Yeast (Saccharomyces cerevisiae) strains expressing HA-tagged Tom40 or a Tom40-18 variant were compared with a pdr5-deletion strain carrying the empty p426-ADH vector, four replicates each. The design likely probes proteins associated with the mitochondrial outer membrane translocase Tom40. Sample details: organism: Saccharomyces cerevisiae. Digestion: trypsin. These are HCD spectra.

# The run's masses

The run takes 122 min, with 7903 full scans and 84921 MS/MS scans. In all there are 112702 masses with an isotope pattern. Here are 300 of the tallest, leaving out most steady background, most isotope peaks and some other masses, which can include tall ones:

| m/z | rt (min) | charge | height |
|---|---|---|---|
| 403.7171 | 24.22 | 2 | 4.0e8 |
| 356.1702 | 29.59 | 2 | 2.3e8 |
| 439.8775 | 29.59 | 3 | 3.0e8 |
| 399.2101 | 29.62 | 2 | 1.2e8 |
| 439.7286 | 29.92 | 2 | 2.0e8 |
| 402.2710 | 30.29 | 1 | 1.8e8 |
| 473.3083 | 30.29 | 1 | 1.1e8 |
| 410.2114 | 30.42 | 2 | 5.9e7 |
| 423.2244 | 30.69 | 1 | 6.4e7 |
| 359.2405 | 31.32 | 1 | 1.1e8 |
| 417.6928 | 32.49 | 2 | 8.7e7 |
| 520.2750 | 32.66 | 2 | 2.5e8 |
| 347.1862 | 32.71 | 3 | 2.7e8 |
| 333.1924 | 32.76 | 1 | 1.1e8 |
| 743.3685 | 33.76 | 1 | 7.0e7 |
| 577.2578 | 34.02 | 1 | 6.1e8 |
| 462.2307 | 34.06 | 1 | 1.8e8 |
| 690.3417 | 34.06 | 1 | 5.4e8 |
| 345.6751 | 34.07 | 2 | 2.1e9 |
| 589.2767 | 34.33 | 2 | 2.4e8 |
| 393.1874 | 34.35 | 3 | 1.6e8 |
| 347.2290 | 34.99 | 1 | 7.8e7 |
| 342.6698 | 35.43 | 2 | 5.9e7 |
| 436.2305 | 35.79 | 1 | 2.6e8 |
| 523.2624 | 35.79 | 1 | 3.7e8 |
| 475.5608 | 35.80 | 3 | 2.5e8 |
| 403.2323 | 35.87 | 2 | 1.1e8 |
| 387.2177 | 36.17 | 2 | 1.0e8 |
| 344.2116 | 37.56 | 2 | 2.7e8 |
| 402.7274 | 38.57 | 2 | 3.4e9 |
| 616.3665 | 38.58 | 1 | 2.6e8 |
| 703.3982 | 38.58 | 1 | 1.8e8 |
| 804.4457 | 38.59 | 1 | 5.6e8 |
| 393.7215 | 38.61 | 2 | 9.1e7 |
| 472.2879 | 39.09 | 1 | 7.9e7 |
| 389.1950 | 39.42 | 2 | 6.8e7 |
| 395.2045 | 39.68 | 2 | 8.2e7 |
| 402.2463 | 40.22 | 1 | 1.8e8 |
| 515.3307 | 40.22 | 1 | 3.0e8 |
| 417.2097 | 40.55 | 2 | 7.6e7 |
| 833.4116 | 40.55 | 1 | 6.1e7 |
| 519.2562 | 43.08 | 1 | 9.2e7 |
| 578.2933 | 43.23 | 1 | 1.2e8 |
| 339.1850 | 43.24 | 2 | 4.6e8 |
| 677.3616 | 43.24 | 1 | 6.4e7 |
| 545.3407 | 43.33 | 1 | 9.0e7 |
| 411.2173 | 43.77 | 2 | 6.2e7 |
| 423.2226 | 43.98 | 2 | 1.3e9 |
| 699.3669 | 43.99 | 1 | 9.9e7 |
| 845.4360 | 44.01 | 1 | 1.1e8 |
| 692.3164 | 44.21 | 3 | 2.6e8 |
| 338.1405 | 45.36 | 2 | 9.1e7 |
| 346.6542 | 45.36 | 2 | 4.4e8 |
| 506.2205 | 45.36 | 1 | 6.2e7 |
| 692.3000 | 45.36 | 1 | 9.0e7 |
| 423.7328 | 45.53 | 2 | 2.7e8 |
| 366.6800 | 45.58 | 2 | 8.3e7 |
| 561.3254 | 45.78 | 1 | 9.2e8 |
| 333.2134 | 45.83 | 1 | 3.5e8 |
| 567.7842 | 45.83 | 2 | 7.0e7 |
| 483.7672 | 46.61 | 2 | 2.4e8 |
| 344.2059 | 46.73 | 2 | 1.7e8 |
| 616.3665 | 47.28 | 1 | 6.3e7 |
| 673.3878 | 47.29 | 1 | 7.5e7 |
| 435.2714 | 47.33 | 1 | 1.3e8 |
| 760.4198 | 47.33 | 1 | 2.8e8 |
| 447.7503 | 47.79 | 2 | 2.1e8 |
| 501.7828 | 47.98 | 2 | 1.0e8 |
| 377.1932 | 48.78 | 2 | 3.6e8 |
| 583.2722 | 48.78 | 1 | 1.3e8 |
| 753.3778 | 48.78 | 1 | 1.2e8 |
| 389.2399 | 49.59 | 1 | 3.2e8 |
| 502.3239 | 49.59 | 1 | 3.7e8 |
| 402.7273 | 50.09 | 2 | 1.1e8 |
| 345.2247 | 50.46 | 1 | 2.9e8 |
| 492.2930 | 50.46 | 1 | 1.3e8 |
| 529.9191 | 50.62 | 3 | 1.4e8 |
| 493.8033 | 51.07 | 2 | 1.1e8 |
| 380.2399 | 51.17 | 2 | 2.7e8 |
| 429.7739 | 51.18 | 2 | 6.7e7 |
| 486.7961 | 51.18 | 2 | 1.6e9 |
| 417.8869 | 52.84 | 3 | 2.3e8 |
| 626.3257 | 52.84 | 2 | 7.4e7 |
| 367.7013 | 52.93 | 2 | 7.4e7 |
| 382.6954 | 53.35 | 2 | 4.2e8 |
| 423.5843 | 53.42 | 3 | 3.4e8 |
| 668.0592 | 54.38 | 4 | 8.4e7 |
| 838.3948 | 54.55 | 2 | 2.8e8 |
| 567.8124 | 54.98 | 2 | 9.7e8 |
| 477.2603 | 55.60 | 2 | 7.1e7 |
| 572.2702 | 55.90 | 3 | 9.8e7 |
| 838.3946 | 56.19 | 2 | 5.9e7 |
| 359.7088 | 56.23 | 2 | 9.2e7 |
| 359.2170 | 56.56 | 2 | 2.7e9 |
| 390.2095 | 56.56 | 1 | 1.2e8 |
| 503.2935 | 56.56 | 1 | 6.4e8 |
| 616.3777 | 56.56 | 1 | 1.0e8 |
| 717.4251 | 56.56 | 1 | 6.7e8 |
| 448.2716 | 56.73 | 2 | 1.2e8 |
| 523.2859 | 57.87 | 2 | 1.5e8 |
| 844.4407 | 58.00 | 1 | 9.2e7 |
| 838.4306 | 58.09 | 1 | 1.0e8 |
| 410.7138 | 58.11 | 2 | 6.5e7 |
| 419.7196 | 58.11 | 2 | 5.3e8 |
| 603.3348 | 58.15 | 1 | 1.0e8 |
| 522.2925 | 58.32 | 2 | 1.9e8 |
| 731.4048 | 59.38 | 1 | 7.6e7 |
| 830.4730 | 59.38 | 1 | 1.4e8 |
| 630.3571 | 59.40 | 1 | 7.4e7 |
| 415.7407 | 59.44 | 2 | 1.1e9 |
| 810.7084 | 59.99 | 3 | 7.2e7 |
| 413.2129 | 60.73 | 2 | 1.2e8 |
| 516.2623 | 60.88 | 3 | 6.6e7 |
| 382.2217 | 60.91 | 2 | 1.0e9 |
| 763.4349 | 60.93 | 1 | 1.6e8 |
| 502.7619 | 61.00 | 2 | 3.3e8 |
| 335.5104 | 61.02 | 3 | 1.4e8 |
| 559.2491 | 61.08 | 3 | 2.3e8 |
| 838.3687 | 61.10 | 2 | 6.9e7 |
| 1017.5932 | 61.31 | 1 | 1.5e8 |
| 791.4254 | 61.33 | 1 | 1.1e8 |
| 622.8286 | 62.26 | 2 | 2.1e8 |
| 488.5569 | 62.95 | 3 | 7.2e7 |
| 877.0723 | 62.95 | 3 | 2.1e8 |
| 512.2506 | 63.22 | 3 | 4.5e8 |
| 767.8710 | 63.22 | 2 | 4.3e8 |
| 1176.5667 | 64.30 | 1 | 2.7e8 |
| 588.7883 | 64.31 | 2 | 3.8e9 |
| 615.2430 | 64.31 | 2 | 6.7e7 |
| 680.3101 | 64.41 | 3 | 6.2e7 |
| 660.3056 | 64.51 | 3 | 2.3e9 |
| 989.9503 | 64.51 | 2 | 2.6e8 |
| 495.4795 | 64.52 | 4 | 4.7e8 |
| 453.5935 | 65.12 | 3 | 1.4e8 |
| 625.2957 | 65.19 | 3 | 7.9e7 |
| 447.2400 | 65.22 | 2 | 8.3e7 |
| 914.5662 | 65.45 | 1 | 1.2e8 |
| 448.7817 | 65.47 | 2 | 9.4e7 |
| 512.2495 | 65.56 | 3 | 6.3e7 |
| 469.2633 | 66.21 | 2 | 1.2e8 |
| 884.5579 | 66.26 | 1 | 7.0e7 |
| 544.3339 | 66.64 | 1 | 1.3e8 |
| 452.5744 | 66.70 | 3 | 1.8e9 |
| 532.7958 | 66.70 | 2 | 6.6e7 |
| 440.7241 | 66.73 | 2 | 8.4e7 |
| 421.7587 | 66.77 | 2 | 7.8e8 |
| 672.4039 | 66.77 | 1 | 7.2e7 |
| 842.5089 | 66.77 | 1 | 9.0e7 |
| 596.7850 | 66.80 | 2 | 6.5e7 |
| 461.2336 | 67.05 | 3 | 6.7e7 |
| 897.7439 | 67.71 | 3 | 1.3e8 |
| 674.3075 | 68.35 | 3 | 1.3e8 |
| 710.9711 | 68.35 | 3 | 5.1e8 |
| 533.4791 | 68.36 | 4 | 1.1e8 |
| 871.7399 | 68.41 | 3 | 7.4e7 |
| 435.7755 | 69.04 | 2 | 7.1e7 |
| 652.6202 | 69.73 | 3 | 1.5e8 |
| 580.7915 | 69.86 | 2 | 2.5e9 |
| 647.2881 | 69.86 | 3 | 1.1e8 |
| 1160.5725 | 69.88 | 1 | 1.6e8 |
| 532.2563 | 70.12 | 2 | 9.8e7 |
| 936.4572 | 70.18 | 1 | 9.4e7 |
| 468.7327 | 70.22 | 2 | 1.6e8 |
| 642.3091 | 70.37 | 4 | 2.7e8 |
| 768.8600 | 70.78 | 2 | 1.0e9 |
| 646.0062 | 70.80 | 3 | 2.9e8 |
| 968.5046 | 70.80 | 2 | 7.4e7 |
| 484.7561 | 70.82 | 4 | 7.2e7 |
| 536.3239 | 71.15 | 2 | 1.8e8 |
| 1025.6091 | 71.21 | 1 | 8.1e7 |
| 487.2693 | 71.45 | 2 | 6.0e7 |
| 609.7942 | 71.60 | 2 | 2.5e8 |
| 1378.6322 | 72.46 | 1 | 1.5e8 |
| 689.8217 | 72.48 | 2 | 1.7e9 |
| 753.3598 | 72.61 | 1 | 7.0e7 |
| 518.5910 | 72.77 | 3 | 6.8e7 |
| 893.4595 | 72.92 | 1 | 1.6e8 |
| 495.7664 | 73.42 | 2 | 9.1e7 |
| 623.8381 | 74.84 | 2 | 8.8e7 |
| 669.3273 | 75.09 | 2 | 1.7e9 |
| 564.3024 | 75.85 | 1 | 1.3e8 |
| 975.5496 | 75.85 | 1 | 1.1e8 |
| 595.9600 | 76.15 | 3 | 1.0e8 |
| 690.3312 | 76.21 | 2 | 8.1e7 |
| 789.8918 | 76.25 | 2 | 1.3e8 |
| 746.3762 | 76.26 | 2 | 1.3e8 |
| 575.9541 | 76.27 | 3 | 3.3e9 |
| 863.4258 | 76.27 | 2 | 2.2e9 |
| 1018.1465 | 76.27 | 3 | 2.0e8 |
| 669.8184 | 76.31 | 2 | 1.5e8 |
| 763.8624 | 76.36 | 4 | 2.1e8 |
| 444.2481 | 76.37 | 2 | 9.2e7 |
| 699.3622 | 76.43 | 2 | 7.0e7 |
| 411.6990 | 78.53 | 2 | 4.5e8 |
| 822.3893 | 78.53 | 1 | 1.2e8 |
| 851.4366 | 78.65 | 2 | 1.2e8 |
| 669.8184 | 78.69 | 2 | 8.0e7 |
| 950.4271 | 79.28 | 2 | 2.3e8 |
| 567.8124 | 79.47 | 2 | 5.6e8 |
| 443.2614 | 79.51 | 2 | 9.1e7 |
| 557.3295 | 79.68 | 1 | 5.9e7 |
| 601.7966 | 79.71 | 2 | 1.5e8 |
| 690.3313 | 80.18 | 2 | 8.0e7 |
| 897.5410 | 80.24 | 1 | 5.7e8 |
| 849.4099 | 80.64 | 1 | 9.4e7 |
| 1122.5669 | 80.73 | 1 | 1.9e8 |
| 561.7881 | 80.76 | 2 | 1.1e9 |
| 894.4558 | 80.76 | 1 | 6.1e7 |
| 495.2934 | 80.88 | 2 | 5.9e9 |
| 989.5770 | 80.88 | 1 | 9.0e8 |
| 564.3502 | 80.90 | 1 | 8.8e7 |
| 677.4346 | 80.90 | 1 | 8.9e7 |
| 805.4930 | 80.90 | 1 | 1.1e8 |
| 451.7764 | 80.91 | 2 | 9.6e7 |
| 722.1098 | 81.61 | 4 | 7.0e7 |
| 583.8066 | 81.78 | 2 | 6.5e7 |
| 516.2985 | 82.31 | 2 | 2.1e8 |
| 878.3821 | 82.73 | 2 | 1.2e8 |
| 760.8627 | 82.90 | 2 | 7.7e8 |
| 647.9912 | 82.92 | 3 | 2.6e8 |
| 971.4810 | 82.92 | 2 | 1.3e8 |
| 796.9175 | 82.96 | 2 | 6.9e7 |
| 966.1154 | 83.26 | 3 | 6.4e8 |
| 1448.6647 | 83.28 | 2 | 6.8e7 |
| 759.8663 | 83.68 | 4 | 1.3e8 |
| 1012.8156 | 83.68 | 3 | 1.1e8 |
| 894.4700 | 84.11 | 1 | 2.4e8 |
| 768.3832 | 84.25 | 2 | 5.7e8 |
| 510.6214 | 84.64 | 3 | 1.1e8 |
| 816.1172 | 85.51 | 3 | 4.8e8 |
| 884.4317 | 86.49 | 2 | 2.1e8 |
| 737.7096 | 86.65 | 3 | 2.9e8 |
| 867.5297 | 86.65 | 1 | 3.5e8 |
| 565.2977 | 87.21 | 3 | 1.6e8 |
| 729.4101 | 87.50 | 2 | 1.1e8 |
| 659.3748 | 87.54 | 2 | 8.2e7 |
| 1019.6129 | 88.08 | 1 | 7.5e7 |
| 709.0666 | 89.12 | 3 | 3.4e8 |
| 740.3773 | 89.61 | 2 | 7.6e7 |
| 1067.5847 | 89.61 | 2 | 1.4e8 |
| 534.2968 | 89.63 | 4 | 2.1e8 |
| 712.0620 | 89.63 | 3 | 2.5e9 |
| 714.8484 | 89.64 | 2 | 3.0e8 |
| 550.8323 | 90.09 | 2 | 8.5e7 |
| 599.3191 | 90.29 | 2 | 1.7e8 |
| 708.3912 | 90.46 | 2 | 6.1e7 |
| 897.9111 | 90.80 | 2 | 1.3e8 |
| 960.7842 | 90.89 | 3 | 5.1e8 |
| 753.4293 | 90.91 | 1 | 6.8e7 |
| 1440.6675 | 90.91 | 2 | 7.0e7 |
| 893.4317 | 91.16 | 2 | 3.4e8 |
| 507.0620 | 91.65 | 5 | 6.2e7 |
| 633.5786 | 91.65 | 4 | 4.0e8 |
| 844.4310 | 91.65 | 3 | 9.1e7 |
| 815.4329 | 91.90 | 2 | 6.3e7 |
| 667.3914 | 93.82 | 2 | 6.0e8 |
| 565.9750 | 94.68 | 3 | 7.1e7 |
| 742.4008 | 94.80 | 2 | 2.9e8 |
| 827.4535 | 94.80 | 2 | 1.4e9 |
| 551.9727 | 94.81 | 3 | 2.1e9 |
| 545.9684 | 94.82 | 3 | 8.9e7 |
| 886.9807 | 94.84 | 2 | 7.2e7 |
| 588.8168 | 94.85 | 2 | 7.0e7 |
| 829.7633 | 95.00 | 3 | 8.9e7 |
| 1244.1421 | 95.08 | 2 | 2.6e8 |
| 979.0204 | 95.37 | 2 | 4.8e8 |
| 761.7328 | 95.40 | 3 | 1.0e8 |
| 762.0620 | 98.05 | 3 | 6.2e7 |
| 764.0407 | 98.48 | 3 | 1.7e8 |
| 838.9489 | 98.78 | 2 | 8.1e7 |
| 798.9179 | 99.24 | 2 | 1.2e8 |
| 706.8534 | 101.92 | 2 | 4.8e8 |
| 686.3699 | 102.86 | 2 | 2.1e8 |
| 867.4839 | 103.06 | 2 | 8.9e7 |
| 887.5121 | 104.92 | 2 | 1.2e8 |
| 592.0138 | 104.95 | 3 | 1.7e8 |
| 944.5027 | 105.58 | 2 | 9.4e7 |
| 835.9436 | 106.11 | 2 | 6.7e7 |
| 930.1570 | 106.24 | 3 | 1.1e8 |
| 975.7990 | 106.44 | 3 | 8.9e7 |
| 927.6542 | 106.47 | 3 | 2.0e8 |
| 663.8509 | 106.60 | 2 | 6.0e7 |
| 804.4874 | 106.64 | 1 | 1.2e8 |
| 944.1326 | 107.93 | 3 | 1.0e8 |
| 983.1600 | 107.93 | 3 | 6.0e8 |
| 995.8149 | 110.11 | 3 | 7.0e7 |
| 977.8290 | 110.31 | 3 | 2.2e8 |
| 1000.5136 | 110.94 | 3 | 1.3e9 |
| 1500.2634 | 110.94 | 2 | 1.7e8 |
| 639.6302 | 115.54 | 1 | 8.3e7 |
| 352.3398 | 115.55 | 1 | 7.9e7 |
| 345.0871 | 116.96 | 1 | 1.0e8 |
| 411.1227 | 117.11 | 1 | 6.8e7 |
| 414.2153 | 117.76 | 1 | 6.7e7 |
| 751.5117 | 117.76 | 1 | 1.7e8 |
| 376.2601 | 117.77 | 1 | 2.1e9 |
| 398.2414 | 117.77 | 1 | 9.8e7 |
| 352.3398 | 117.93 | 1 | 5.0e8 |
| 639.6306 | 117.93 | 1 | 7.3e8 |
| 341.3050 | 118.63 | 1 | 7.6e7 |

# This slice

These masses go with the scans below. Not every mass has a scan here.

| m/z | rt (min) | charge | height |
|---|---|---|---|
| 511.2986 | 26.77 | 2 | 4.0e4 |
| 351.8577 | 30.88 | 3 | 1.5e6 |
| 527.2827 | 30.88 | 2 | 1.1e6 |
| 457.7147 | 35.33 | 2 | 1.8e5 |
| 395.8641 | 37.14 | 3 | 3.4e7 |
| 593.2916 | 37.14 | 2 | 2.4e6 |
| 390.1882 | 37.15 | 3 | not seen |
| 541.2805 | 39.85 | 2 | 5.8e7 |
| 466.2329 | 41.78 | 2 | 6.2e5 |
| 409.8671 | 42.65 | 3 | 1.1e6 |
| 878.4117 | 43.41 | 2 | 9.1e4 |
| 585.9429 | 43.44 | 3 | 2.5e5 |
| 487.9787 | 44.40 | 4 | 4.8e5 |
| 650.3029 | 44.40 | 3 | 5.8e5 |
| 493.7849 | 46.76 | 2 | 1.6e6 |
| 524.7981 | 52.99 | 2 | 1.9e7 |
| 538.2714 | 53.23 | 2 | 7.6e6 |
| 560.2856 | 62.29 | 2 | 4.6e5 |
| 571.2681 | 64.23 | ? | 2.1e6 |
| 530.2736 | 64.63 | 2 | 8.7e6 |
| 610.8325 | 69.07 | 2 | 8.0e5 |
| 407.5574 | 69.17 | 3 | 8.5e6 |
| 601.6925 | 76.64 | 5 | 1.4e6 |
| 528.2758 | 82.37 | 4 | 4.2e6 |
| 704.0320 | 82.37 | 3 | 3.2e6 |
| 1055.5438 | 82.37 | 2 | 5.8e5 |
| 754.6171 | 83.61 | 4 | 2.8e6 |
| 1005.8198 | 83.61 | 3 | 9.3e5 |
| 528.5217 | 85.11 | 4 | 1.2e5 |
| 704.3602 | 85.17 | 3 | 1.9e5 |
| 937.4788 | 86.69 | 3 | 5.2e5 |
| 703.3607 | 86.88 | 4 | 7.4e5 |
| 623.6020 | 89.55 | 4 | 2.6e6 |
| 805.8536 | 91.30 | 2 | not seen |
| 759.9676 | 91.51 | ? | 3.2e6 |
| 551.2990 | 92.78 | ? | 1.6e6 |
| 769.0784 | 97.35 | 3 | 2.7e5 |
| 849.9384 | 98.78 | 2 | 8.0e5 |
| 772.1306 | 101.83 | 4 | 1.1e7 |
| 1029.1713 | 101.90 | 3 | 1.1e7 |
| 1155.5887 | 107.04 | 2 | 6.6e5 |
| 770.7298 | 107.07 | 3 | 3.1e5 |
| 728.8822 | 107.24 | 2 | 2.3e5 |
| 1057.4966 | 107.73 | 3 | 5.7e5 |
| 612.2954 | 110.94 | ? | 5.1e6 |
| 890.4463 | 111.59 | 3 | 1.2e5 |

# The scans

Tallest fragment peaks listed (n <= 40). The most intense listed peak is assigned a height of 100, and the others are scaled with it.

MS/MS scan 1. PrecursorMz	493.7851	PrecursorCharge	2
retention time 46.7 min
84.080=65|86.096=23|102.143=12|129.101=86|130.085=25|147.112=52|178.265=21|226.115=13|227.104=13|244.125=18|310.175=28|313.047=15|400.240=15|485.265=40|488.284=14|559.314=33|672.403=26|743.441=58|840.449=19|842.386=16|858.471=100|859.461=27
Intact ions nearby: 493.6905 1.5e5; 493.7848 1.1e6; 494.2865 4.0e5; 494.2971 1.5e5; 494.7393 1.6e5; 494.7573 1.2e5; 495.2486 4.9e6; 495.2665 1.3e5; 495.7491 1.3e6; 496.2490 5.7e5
Possible identities:
1) KDALANNIK 99%
Interpreted peaks: {"858.471": "y8", "129.101": "y1-18", "84.080": "immonium K-17", "743.441": "y7", "147.112": "y1", "485.265": "p-17^2", "559.314": "y5", "672.403": "y6", "130.085": "y1-17", "86.096": "immonium L/I", "840.449": "b8", "244.125": "b2", "488.284": "y4", "227.104": "b2-17", "226.115": "b2-18"}

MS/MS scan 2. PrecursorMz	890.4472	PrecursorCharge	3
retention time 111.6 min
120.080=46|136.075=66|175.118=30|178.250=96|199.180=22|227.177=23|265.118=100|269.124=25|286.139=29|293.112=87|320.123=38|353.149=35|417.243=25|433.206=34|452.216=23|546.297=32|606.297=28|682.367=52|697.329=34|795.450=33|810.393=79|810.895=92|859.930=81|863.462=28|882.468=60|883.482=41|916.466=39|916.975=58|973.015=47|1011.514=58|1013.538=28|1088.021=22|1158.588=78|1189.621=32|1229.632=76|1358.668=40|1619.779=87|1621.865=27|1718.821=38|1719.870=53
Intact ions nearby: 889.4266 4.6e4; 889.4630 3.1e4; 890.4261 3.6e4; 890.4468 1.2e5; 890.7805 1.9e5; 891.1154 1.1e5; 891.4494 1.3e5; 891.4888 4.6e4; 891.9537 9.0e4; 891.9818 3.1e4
Possible identities:
1) YEFDGLIIVGGFEAFESLHQLER 99%
Interpreted peaks: {"265.118": "a2", "810.895": "y14^2+i", "293.112": "b2", "1619.779": "y14", "859.930": "y15^2", "810.393": "y14^2", "1158.588": "y9", "1229.632": "y10", "136.075": "immonium Y", "882.468": "y7", "1011.514": "y8", "916.975": "y16^2+i", "682.367": "y5", "973.015": "y17^2", "120.080": "immonium F", "1358.668": "y11", "916.466": "y16^2", "320.123": "internal FDG", "1718.821": "y15", "433.206": "internal FDGL", "795.450": "y6", "175.118": "y1", "286.139": "internal DGL", "417.243": "y3", "227.177": "internal LI", "199.180": "internal LI-28"}

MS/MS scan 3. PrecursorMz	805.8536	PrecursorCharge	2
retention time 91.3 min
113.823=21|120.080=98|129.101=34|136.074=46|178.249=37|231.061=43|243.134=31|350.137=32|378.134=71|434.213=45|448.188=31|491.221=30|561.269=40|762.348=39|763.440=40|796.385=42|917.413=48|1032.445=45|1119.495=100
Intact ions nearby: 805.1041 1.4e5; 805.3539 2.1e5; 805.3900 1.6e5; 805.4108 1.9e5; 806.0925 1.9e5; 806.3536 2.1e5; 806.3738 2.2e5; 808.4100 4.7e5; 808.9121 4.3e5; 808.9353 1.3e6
Possible identities:
1) DDFLSDLDQENNGK at M+1 90%
Interpreted peaks: {"1119.495": "y10", "120.080": "immonium F", "378.134": "b3", "1032.445": "y9", "231.061": "b2", "561.269": "y5", "350.137": "a3", "491.221": "b4"}

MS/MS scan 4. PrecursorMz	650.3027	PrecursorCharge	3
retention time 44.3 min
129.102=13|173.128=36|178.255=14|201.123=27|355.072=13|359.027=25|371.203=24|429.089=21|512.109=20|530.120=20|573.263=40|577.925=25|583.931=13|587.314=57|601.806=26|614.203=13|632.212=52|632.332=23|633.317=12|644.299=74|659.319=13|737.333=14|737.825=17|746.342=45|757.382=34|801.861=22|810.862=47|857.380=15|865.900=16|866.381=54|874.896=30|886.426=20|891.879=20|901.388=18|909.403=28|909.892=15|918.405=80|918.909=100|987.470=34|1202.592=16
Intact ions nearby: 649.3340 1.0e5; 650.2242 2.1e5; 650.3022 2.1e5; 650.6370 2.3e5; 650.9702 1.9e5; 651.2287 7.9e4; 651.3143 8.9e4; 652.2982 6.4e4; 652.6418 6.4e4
Possible identities:
1) LSQEC[+71.0371]DSKTEIASDHSK 90%
Interpreted peaks: {"918.909": "y16^2+i", "918.405": "y16^2", "644.299": "y6", "866.381": "y15-17^2", "810.862": "y14^2", "746.342": "y13^2", "573.263": "y5", "173.128": "a2", "757.382": "y7", "987.470": "y9", "874.896": "y15^2", "909.403": "y16-18^2", "201.123": "b2", "601.806": "y11^2", "371.203": "y3", "801.861": "y14-18^2", "886.426": "y8", "737.825": "y13-17^2", "1202.592": "y11", "909.892": "y16-17^2", "737.333": "y13-18^2", "129.102": "y1-18", "659.319": "y12^2"}

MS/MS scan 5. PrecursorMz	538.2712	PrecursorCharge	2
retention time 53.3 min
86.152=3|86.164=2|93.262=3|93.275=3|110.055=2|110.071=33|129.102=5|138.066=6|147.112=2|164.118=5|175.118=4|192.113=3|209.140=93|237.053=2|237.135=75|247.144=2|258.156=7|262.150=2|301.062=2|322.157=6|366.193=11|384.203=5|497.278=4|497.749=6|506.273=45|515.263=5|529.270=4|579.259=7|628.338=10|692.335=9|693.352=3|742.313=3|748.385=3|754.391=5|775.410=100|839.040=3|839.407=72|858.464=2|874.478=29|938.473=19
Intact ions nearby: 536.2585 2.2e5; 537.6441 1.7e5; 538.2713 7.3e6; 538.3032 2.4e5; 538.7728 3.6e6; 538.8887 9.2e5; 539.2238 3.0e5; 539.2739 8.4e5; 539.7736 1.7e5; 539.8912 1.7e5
Possible identities:
1) HVFIQEM(+15.99)R 99%
Interpreted peaks: {"775.410": "y6-64", "209.140": "a2", "237.135": "b2", "839.407": "y6", "506.273": "p-64^2", "110.071": "immonium H", "874.478": "y7-64", "938.473": "y7", "366.193": "b3-18", "628.338": "y5-64", "692.335": "y5", "258.156": "y2-64", "579.259": "y4", "322.157": "y2", "384.203": "b3", "754.391": "b6", "497.278": "b4", "175.118": "y1", "529.270": "p-18^2", "247.144": "internal VF"}

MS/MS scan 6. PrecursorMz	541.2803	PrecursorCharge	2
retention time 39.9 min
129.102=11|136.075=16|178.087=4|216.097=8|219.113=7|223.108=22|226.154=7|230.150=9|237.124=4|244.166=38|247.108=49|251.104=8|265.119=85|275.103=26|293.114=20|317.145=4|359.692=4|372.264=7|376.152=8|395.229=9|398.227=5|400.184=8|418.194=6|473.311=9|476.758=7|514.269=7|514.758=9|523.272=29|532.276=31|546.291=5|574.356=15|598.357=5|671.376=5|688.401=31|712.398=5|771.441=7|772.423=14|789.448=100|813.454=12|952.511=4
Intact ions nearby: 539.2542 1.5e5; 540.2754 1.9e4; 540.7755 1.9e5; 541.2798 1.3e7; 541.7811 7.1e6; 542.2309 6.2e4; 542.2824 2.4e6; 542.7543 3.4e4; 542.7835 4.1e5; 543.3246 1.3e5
Possible identities:
1) (+27.99)-TYTNTTKPK 60%
2) T(+27.99)YTNTTKPK 30%
Too few site-determining ions to place the modification firmly.
Interpreted peaks for the first candidate: {"789.448": "y7", "265.119": "a2", "244.166": "y2", "688.401": "y6", "532.276": "p-18^2", "275.103": "b2-18", "293.114": "b2", "136.075": "immonium Y", "574.356": "y5", "772.423": "y7-17", "129.102": "y1-18", "395.229": "y7^2", "473.311": "y4", "230.150": "internal TK", "376.152": "b3-18", "216.097": "internal TN", "476.758": "y8^2", "226.154": "y2-18", "372.264": "y3", "771.441": "y7-18", "418.194": "internal TNTT", "671.376": "y6-17", "952.511": "y8", "317.145": "internal TNT"}

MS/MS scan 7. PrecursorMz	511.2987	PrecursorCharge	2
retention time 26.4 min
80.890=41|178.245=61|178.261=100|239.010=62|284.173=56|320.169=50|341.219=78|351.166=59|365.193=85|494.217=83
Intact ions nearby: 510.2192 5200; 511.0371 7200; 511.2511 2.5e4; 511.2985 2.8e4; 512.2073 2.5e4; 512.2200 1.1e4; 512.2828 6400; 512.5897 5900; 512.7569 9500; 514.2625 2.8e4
Possible identities: not identified

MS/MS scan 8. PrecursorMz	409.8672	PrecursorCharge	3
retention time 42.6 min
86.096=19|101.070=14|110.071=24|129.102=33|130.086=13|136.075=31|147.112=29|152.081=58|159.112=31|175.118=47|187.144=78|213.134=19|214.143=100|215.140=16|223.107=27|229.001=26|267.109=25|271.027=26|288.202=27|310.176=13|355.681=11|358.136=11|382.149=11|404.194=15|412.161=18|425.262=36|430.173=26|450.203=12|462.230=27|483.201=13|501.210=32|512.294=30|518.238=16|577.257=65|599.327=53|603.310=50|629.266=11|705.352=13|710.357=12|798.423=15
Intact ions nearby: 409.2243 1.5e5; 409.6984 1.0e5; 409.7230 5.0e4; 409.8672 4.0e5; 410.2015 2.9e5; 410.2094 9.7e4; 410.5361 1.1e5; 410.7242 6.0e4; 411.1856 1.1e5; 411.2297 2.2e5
Possible identities:
1) (+42.01)-HSYAQSSHIR 80%
Interpreted peaks: {"152.081": "a1", "599.327": "y5", "175.118": "y1", "425.262": "y3", "501.210": "b4", "136.075": "immonium Y", "512.294": "y4", "288.202": "y2", "430.173": "b3", "267.109": "b2", "110.071": "immonium H", "213.134": "y3^2", "86.096": "immonium L/I", "412.161": "b3-18", "518.238": "b9-18^2", "404.194": "p-17^3", "798.423": "y7", "101.070": "immonium Q", "483.201": "b4-18", "710.357": "y6-17", "355.681": "y6-17^2", "629.266": "b5"}

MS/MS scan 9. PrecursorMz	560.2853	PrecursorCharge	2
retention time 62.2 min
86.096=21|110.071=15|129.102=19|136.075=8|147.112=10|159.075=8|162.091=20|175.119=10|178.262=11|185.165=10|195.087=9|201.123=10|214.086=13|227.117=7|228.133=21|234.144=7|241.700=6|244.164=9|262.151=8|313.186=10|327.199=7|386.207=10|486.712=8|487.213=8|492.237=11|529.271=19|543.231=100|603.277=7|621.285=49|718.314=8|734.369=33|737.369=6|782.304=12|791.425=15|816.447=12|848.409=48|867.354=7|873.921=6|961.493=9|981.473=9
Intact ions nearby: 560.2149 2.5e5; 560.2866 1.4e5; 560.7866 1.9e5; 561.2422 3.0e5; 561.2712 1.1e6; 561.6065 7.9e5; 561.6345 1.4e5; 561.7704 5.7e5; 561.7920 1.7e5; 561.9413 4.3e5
Possible identities:
1) SAINIETESR 99%
Interpreted peaks: {"621.285": "y5", "848.409": "y7", "734.369": "y6", "86.096": "immonium L/I", "492.237": "y4", "175.119": "y1", "386.207": "b4", "961.493": "y8", "244.164": "a3", "159.075": "b2", "262.151": "y2", "603.277": "y5-18"}

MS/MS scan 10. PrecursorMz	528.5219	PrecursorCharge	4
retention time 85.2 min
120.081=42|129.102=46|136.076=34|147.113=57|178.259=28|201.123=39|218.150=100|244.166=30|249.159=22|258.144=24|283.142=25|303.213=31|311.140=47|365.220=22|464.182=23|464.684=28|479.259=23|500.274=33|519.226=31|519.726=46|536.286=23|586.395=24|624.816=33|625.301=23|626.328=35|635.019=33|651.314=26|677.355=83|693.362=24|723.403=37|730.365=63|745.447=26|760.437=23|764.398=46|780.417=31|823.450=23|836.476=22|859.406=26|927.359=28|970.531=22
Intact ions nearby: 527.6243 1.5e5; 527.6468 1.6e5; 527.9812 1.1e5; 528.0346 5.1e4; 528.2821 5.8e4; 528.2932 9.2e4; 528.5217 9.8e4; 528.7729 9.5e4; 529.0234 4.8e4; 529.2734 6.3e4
Possible identities:
1) IN(+0.98)HLGLDVFNKEPEIDEK 85%
Interpreted peaks: {"730.365": "y6", "147.113": "y1", "764.398": "b7", "129.102": "y1-18", "120.081": "immonium F", "201.123": "a2", "624.816": "y10^2", "859.406": "y7", "258.144": "y2-18", "536.286": "b5", "479.259": "b4"}

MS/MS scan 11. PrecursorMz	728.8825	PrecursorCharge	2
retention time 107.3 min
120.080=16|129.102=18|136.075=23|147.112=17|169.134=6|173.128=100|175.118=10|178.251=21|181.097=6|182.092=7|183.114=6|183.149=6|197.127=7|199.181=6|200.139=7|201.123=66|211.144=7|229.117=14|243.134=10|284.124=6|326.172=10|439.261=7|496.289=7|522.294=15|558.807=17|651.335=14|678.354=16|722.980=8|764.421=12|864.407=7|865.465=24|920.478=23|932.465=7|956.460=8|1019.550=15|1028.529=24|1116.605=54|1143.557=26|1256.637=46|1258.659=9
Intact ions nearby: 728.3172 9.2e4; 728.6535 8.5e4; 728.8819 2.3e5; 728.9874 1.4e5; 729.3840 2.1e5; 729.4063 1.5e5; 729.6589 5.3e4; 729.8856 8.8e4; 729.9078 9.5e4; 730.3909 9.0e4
Possible identities:
1) TVLDYTIEFLDK 99%
Interpreted peaks: {"173.128": "a2", "201.123": "b2", "1256.637": "y10", "1143.557": "y9", "1028.529": "y8", "865.465": "y7", "136.075": "immonium Y", "129.102": "y1-18", "147.112": "y1", "120.080": "immonium F", "678.354": "y11^2", "522.294": "y4", "229.117": "internal LD", "651.335": "y5", "764.421": "y6", "243.134": "internal IE", "183.114": "b2-18"}

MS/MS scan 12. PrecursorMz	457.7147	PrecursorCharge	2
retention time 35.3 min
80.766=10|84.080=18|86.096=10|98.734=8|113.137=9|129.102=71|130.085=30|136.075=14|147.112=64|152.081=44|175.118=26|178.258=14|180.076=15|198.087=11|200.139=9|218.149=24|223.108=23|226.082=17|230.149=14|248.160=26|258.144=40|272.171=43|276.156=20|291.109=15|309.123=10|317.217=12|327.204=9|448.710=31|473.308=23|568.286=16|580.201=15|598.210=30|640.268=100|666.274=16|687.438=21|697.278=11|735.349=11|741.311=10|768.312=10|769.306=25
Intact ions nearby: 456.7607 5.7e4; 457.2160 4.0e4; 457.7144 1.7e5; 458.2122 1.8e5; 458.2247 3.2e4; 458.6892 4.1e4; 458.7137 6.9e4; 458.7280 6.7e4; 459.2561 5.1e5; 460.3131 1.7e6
Possible identities:
1) (+42.01)-HSSEDVAK 90%
Interpreted peaks: {"129.102": "y1-18", "147.112": "y1", "152.081": "a1", "448.710": "p-18^2", "130.085": "y1-17", "598.210": "b5", "218.149": "y2", "84.080": "immonium K-17", "180.076": "b1", "580.201": "b5-18", "317.217": "y3", "735.349": "y7", "697.278": "b6", "768.312": "b7", "200.139": "y2-18"}

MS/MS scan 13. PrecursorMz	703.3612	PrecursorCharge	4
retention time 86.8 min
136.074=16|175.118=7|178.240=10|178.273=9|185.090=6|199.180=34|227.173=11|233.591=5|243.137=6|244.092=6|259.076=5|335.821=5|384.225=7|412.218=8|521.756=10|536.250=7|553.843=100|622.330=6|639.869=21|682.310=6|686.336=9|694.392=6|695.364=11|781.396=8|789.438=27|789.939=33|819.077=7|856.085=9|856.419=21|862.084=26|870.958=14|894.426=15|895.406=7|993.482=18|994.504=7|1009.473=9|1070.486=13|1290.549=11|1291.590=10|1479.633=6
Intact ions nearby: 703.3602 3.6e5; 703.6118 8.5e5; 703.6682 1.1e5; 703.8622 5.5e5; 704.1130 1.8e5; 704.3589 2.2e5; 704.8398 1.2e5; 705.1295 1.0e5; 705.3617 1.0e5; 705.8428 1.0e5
Possible identities:
1) LIENADHNYYGIEGDPNALGLPIRR 90%
Interpreted peaks: {"553.843": "y10^2", "199.180": "a2", "789.939": "y15^2+i", "789.438": "y15^2", "862.084": "y23^3", "639.869": "y12^2", "136.074": "immonium Y", "870.958": "y16^2", "1070.486": "b9", "227.173": "b2", "819.077": "y22^3", "175.118": "y1", "244.092": "internal EN"}

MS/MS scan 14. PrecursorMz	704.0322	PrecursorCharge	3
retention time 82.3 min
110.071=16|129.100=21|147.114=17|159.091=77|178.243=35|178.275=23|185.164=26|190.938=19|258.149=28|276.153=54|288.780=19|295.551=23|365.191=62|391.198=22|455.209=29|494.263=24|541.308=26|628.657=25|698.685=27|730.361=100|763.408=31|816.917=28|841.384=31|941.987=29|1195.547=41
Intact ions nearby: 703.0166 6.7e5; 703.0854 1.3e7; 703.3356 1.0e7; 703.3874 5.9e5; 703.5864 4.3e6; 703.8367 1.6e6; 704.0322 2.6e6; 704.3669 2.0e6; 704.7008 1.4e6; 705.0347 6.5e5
Compared with scan 10, the neutral mass is about 0.98 Da lighter. Shared peaks include that scan's y1 and y6. Moved by the same mass: that scan's b7 to 763.408.
Possible identities:
1) INHLGLDVFNKEPEIDEK 90%
Interpreted peaks: {"730.361": "y6", "365.191": "b3", "276.153": "y2", "763.408": "b7", "841.384": "y7-18", "941.987": "y16^2", "258.149": "y2-18", "816.917": "y14^2", "147.114": "y1", "110.071": "immonium H"}

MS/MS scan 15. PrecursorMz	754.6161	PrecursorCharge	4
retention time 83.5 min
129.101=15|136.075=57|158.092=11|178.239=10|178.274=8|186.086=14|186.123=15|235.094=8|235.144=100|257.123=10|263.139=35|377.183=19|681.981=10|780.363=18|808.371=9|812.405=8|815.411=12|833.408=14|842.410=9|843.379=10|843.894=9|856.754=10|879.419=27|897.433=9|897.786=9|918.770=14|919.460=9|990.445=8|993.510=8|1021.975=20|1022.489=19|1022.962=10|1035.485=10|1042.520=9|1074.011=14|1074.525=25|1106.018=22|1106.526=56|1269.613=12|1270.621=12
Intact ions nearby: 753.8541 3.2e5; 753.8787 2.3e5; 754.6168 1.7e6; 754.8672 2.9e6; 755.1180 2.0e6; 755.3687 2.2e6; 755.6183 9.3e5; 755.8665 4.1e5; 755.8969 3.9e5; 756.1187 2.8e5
Possible identities:
1) YVNAATGKPAPM(+15.99)ISDDVYNIVM(+15.99)ENKDK 90%
Interpreted peaks: {"235.144": "a2", "136.075": "immonium Y", "1106.526": "y19^2+i", "263.139": "b2", "879.419": "y7", "1106.018": "y19^2", "1021.975": "y17^2", "377.183": "b3", "780.363": "y6", "129.101": "y1-18", "186.123": "internal GK", "918.770": "b25^3", "186.086": "internal NA", "1270.621": "y10+i", "1269.613": "y10", "158.092": "internal NA-28", "257.123": "internal NAA", "843.379": "y14^2", "856.754": "y23^3"}

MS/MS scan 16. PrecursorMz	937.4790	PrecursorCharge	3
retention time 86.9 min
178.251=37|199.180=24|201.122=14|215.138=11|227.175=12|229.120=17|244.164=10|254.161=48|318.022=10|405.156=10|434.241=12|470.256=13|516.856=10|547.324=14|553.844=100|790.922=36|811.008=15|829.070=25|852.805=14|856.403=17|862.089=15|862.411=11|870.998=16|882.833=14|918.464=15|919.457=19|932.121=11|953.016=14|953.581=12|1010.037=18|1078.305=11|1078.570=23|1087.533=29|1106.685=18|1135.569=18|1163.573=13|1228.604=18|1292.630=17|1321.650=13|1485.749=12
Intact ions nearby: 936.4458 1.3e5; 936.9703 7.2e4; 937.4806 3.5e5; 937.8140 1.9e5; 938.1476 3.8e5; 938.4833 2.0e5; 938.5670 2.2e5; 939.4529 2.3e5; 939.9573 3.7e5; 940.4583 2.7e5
The same neutral mass as scan 13, at another charge and at about the same time. Recurring here: that scan's b2, y10^2 and y23^3.
Possible identities:
1) LIENADHNYYGIEGDPNALGLPIRR 60%
Interpreted peaks: {"553.844": "y10^2", "199.180": "a2", "1106.685": "y10", "1135.569": "y20^2", "1292.630": "y23^2", "862.089": "y23^3", "470.256": "b4", "227.175": "b2"}

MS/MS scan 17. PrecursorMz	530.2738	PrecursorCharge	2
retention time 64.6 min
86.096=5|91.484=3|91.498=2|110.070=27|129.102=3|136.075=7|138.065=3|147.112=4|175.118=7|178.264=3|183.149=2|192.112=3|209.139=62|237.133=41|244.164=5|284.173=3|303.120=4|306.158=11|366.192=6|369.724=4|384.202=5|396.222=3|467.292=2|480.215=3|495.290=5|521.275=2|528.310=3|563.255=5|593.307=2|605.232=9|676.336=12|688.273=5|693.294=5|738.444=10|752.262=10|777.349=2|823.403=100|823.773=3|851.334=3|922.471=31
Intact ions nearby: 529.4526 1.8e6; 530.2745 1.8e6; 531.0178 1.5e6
Against scan 5, the neutral mass is about 15.99 Da lighter. Shared peaks include that scan's b2, b3 and y1. Moved by the same mass: scan 5's y2 to 306.158, y4 to 563.255, y5 to 676.336, y6 to 823.403, y7 to 922.471.
Possible identities:
1) HVFIQEMR 99%
Interpreted peaks: {"823.403": "y6", "209.139": "a2", "237.133": "b2", "922.471": "y7", "110.070": "immonium H", "676.336": "y5", "306.158": "y2", "175.118": "y1", "366.192": "b3-18", "563.255": "y4", "384.202": "b3", "86.096": "immonium L/I", "521.275": "p-18^2"}

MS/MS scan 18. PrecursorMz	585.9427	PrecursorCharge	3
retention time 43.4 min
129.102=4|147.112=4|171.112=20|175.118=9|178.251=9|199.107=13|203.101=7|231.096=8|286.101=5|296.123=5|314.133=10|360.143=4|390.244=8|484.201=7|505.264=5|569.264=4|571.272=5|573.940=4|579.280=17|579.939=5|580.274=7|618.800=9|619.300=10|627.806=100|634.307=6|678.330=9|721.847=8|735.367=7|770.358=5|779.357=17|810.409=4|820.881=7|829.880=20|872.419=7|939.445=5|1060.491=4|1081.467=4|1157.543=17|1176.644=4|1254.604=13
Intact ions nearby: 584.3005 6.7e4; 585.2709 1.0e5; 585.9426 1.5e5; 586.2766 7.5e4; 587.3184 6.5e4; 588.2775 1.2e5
Possible identities:
1) PTDSTPPSTHTEDSKR 99%
Interpreted peaks: {"627.806": "y11^2", "829.880": "y15^2", "171.112": "a2", "1157.543": "y10", "579.280": "y10^2", "779.357": "y14^2", "199.107": "b2", "1254.604": "y11", "314.133": "b3", "619.300": "y11-18^2+i", "175.118": "y1", "678.330": "y12^2", "618.800": "y11-18^2", "231.096": "internal TE", "721.847": "y13^2", "390.244": "y3", "203.101": "internal TE-28", "735.367": "y6", "872.419": "y7", "484.201": "b5-18", "580.274": "p-18^3+i", "820.881": "y15-18^2", "634.307": "y5", "296.123": "b3-18", "505.264": "y4", "579.939": "p-18^3", "770.358": "y14-18^2", "1060.491": "y9"}

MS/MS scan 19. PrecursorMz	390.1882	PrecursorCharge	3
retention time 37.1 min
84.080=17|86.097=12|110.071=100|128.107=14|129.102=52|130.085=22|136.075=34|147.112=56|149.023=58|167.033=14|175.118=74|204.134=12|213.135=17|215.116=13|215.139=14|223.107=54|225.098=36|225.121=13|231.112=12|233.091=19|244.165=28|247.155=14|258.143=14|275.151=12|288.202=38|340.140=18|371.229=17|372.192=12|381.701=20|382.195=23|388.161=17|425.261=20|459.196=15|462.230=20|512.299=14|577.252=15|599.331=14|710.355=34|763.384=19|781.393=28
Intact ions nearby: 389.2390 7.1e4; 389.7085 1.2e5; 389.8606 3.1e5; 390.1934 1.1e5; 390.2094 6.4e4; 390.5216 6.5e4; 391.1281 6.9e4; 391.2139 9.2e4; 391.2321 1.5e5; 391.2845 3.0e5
Possible identities:
1) HSYAQ(-17.03)SSHIR 75%
Interpreted peaks: {"110.071": "immonium H", "175.118": "y1", "288.202": "y2", "225.098": "b2", "710.355": "y6", "136.075": "immonium Y", "781.393": "y7", "382.195": "y7-18^2", "425.261": "y3", "763.384": "y7-18", "213.135": "y3^2", "388.161": "b3", "459.196": "b4", "86.097": "immonium L/I"}

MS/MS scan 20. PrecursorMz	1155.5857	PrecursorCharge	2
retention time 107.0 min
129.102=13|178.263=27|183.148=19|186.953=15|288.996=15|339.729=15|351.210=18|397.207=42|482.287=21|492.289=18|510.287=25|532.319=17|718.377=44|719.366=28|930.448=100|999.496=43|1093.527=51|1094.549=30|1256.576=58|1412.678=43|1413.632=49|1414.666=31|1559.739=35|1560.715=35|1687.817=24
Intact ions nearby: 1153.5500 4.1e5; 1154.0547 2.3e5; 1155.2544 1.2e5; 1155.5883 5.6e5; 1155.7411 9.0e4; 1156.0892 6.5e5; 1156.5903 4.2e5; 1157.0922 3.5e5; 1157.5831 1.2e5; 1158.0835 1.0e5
Possible identities:
1) GPIELLQFGVYYPN(+0.98)GESNALK 98%
Interpreted peaks: {"930.448": "y9", "1256.576": "y11", "1093.527": "y10", "718.377": "y7", "1412.678": "y13", "397.207": "b4", "1559.739": "y14", "510.287": "b5", "1687.817": "y15", "492.289": "b5-18", "532.319": "y5", "129.102": "y1-18"}

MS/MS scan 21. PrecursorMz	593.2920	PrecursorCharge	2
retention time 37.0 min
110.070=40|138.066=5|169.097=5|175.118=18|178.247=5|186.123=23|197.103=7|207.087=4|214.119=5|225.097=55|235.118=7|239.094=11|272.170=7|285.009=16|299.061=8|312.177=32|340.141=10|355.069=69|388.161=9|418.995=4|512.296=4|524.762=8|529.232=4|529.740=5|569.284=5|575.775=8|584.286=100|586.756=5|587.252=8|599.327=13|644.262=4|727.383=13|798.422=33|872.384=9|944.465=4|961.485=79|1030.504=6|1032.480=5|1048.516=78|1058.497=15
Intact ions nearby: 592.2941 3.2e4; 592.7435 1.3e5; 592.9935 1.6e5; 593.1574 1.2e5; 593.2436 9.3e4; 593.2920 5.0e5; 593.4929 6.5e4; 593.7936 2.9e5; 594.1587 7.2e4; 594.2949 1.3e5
Possible identities:
1) HSYAQSSHIR 99%
Interpreted peaks: {"584.286": "p-18^2", "961.485": "y8", "1048.516": "y9", "225.097": "b2", "110.070": "immonium H", "798.422": "y7", "175.118": "y1", "727.383": "y6", "599.327": "y5", "388.161": "b3", "524.762": "y9^2", "587.252": "b5", "197.103": "a2", "1030.504": "y9-18", "944.465": "y8-17", "207.087": "b2-18", "512.296": "y4"}

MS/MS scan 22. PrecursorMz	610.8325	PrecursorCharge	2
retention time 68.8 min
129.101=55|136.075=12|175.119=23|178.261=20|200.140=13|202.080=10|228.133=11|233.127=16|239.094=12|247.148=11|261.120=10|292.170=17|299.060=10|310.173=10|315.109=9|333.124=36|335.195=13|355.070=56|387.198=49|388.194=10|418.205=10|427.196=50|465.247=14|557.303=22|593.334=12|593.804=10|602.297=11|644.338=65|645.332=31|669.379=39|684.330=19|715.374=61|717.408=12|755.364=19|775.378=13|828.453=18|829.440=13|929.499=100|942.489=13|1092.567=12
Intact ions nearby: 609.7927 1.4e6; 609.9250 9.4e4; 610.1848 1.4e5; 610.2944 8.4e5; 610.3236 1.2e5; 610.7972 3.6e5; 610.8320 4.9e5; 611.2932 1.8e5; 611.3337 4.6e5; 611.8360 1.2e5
Possible identities:
1) KYPYPFIHR 95%
Interpreted peaks: {"929.499": "y7", "669.379": "y5", "175.119": "y1", "292.170": "b2", "465.247": "y7^2", "335.195": "y5^2", "1092.567": "y8", "136.075": "immonium Y"}

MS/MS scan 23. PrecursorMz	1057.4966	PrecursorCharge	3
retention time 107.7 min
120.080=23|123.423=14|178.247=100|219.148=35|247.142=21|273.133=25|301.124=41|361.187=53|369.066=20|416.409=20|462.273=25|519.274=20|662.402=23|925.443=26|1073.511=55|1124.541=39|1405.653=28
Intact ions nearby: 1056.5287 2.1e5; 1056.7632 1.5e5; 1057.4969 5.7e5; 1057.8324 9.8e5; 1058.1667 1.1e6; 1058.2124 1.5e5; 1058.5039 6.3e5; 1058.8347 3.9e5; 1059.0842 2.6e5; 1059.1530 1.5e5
Possible identities:
1) FVNWFNDTPEAPFSLHN(+0.98)FVSAGTELSDK 50%
Interpreted peaks: {"361.187": "b3", "1124.541": "y21^2", "219.148": "a2", "1405.653": "y13", "925.443": "y17^2", "120.080": "immonium F", "247.142": "b2"}

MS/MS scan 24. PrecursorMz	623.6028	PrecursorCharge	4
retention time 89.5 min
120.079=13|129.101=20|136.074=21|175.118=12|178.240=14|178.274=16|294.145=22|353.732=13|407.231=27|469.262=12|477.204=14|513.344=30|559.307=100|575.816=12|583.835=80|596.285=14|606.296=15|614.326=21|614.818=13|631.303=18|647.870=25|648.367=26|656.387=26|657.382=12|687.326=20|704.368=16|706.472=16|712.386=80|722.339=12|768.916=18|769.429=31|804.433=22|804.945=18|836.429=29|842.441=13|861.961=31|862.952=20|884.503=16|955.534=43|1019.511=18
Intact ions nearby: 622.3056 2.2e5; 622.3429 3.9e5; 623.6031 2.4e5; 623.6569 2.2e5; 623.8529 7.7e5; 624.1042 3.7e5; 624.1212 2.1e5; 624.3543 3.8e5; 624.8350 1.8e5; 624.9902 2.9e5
Possible identities:
1) KTLLEAIDAIEQPSRPTDKPLR 90%
Interpreted peaks: {"583.835": "y10^2", "712.386": "y12^2", "955.534": "b9", "861.961": "y15^2", "513.344": "y4", "648.367": "y11^2+i", "656.387": "b6", "647.870": "y11^2", "804.433": "y14^2", "768.916": "y13^2", "884.503": "b8", "175.118": "y1", "469.262": "b9-18^2"}

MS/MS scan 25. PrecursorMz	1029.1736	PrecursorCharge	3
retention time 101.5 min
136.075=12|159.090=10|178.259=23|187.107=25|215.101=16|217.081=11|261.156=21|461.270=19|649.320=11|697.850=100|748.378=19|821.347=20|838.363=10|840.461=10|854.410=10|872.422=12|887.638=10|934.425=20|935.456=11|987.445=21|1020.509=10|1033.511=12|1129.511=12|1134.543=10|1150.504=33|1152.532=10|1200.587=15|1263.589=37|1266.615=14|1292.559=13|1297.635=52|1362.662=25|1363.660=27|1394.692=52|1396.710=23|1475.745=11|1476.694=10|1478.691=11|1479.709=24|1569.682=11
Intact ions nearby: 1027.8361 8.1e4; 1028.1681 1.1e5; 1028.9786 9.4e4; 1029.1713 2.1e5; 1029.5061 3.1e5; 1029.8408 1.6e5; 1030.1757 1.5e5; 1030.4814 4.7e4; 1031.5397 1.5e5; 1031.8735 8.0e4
Possible identities:
1) DVDWDKLDYLVIDTPPGTSDEHISINK 99%
Interpreted peaks: {"697.850": "y13^2", "1394.692": "y13", "1297.635": "y12", "1263.589": "b10", "1150.504": "b9", "1363.660": "b11+i", "1362.662": "b11", "187.107": "a2", "261.156": "y2", "987.445": "b8", "748.378": "y14^2", "461.270": "y4", "215.101": "b2", "1200.587": "y11", "136.075": "immonium Y", "872.422": "b7", "1475.745": "b12", "217.081": "internal DT", "649.320": "y12^2", "854.410": "b7-18", "840.461": "y7", "159.090": "immonium W"}

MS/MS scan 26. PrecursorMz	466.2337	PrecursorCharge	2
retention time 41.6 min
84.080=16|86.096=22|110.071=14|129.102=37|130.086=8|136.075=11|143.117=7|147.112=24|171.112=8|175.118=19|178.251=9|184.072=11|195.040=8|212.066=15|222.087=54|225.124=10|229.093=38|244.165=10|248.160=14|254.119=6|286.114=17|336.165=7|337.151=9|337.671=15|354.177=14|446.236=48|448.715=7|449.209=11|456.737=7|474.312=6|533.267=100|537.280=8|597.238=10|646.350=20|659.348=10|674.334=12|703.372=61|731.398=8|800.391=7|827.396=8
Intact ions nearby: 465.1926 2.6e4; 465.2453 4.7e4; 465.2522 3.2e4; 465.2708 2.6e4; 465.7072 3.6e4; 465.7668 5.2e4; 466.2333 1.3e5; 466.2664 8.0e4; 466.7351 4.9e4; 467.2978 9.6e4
Possible identities:
1) NNGISPSSR 99%
Interpreted peaks: {"533.267": "y5", "703.372": "y7", "446.236": "y4", "229.093": "b2", "86.096": "immonium L/I", "646.350": "y6", "175.118": "y1", "286.114": "b3", "212.066": "b2-17", "171.112": "internal GI", "143.117": "internal GI-28", "800.391": "y8-17"}

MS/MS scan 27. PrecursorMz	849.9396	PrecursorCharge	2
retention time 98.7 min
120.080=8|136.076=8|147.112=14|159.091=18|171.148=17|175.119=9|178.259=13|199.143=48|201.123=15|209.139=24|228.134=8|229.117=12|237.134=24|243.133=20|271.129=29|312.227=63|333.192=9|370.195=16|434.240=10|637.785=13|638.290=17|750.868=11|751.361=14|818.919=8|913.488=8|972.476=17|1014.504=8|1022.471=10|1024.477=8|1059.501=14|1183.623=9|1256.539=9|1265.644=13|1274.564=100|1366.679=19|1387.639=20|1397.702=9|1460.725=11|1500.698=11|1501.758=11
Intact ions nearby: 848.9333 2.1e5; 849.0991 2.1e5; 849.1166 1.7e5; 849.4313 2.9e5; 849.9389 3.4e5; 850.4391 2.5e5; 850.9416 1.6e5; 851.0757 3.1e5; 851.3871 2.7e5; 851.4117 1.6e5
Possible identities:
1) VVLLPQESTFETWK with a sodium ion in place of a proton (+21.982 Da) (unlocalised) 40%
Interpreted peaks: {"1274.564": "y10", "312.227": "b3", "199.143": "b2", "1387.639": "y11", "1366.679": "b12", "159.091": "immonium W", "171.148": "a2", "638.290": "y10^2+i", "147.112": "y1", "1265.644": "b11", "637.785": "y10^2", "750.868": "y12^2", "434.240": "y3", "1256.539": "y10-18", "333.192": "y2", "120.080": "immonium F"}

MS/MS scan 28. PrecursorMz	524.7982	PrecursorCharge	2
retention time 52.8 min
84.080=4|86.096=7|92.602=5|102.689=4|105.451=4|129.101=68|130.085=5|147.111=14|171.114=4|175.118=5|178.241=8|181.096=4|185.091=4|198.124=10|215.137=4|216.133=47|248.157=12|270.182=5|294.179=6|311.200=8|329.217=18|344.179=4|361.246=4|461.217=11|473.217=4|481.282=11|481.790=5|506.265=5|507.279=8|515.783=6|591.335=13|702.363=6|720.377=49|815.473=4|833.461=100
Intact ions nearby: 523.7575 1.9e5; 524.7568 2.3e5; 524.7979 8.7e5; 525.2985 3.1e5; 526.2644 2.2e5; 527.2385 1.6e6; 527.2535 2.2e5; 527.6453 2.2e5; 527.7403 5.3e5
Possible identities: no reliable match

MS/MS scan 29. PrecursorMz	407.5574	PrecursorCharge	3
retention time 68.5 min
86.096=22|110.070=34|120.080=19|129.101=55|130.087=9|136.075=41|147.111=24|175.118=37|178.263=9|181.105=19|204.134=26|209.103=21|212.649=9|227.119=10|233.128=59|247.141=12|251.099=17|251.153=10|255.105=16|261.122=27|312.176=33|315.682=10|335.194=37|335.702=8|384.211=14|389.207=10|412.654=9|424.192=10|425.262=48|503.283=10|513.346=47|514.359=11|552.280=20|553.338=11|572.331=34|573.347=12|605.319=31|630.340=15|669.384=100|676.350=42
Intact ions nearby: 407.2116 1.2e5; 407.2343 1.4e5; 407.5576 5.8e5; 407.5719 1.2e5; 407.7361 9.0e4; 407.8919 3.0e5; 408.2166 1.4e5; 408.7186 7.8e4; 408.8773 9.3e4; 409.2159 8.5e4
The same neutral mass as scan 22, at another charge and at about the same time. Shared peaks include scan 22's y1, y5 and y5^2.
Possible identities:
1) KYPYPFIHR 99%
Interpreted peaks: {"669.384": "y5", "233.128": "internal YP-28", "425.262": "y3", "136.075": "immonium Y", "335.194": "y5^2", "175.118": "y1", "110.070": "immonium H", "572.331": "y4", "312.176": "y2", "261.122": "internal YP", "86.096": "immonium L/I", "552.280": "b4", "120.080": "immonium F"}

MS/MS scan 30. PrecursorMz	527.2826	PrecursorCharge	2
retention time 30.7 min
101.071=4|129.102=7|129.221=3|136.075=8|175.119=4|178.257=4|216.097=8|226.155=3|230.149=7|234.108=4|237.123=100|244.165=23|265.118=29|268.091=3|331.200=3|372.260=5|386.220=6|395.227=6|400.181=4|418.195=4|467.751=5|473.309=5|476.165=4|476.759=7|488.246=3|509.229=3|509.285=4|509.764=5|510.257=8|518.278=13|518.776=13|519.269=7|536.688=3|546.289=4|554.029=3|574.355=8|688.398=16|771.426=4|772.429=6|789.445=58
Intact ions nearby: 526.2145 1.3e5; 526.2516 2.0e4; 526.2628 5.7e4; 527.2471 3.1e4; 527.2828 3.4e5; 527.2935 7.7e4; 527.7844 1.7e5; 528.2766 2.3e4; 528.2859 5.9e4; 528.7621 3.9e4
Possible identities:
1) TYTNTTKPK 99%
Interpreted peaks: {"237.123": "a2", "789.445": "y7", "265.118": "b2", "244.165": "y2", "688.398": "y6", "518.776": "p-18^2+i", "518.278": "p-18^2", "574.355": "y5", "216.097": "internal TN", "136.075": "immonium Y", "476.759": "y8^2", "129.102": "y1-18", "230.149": "internal TK", "386.220": "y7-18^2", "395.227": "y7^2", "473.309": "y4", "467.751": "y8-18^2", "372.260": "y3", "418.195": "internal TNTT", "226.155": "y2-18", "331.200": "internal TTK"}

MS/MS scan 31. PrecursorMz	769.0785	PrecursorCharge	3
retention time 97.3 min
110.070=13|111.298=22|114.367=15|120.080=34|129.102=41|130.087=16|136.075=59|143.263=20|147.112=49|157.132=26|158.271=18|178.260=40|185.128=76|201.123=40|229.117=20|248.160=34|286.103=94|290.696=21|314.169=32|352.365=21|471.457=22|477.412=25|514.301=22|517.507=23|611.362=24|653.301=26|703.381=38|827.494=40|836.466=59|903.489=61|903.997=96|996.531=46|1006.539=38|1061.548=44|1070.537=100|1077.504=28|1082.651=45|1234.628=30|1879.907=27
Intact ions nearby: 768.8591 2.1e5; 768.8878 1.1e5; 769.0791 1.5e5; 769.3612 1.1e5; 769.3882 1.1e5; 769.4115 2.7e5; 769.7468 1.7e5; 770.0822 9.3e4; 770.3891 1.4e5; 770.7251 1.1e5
Possible identities:
1) IAEWADITN(+0.98)AHGVVGPGIVSGLK 85%
Interpreted peaks: {"903.997": "y19^2+i", "185.128": "b2", "903.489": "y19^2", "147.112": "y1", "996.531": "y20^2", "1082.651": "y12", "129.102": "y1-18", "827.494": "y9", "314.169": "b3", "157.132": "a2", "130.087": "y1-17", "110.070": "immonium H"}

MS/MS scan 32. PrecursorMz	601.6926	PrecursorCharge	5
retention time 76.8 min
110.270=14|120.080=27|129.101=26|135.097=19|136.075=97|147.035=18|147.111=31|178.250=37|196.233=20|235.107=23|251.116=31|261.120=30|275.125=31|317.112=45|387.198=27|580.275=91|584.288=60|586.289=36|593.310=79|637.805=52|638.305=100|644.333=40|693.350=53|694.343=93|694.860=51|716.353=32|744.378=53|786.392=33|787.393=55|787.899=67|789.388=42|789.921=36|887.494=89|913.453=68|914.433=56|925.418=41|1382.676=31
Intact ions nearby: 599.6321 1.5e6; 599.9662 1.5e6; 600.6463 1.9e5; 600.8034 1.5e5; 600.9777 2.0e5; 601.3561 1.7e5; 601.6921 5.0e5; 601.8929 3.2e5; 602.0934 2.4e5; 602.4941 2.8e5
Possible identities:
1) KGDAIHHGHSYAIVSPGNSYGYLGGGFDK 90%
Interpreted peaks: {"136.075": "immonium Y", "694.343": "b13^2", "580.275": "y6", "913.453": "y9", "787.899": "b15^2+i", "787.393": "b15^2", "693.350": "y7", "637.805": "b12^2", "147.111": "y1", "120.080": "immonium F", "129.101": "y1-18"}

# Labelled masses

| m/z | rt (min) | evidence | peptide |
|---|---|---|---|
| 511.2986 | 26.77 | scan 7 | not assigned |
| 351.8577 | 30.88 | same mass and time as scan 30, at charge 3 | TYTNTTKPK |
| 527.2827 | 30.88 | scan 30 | TYTNTTKPK |
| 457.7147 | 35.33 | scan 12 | (+42.01)-HSSEDVAK |
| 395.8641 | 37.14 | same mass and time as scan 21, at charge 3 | HSYAQSSHIR |
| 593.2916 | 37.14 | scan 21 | HSYAQSSHIR |
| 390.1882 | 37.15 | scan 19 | HSYAQ(-17.03)SSHIR (uncertain) |
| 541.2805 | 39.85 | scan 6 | (+27.99)-TYTNTTKPK (site uncertain) |
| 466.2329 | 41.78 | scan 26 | NNGISPSSR |
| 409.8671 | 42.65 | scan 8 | (+42.01)-HSYAQSSHIR (uncertain) |
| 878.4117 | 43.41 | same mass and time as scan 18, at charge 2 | PTDSTPPSTHTEDSKR |
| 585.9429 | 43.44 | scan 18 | PTDSTPPSTHTEDSKR |
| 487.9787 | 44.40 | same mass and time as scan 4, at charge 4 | LSQEC[+71.0371]DSKTEIASDHSK |
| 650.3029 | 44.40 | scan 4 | LSQEC[+71.0371]DSKTEIASDHSK |
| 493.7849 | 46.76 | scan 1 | KDALANNIK |
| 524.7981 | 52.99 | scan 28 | not assigned |
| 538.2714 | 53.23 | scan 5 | HVFIQEM(+15.99)R |
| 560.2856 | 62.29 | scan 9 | SAINIETESR |
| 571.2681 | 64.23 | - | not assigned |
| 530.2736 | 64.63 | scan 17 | HVFIQEMR |
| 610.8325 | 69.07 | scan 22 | KYPYPFIHR |
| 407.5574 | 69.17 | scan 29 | KYPYPFIHR |
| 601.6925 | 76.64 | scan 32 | KGDAIHHGHSYAIVSPGNSYGYLGGGFDK |
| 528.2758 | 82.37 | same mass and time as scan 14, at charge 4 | INHLGLDVFNKEPEIDEK |
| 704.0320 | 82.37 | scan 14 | INHLGLDVFNKEPEIDEK |
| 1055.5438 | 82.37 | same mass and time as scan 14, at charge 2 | INHLGLDVFNKEPEIDEK |
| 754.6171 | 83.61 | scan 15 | YVNAATGKPAPM(+15.99)ISDDVYNIVM(+15.99)ENKDK |
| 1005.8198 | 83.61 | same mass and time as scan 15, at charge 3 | YVNAATGKPAPM(+15.99)ISDDVYNIVM(+15.99)ENKDK |
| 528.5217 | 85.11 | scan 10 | IN(+0.98)HLGLDVFNKEPEIDEK |
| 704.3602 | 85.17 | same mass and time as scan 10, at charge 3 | IN(+0.98)HLGLDVFNKEPEIDEK |
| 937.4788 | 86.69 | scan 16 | LIENADHNYYGIEGDPNALGLPIRR (uncertain) |
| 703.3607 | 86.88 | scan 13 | LIENADHNYYGIEGDPNALGLPIRR |
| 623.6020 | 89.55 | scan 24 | KTLLEAIDAIEQPSRPTDKPLR |
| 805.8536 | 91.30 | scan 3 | DDFLSDLDQENNGK at M+1 |
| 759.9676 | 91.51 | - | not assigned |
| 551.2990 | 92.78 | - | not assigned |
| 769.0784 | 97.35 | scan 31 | IAEWADITN(+0.98)AHGVVGPGIVSGLK |
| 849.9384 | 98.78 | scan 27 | VVLLPQESTFETWK with a sodium ion in place of a proton (+21.982 Da); the site is not settled (only a guess) |
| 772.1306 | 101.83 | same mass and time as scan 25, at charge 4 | DVDWDKLDYLVIDTPPGTSDEHISINK |
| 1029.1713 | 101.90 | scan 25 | DVDWDKLDYLVIDTPPGTSDEHISINK |
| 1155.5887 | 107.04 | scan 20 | GPIELLQFGVYYPN(+0.98)GESNALK |
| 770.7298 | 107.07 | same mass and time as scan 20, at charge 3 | GPIELLQFGVYYPN(+0.98)GESNALK |
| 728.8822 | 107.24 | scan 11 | TVLDYTIEFLDK |
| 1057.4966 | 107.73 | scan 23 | FVNWFNDTPEAPFSLHN(+0.98)FVSAGTELSDK (only a guess) |
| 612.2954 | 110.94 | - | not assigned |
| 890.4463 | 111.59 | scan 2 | YEFDGLIIVGGFEAFESLHQLER |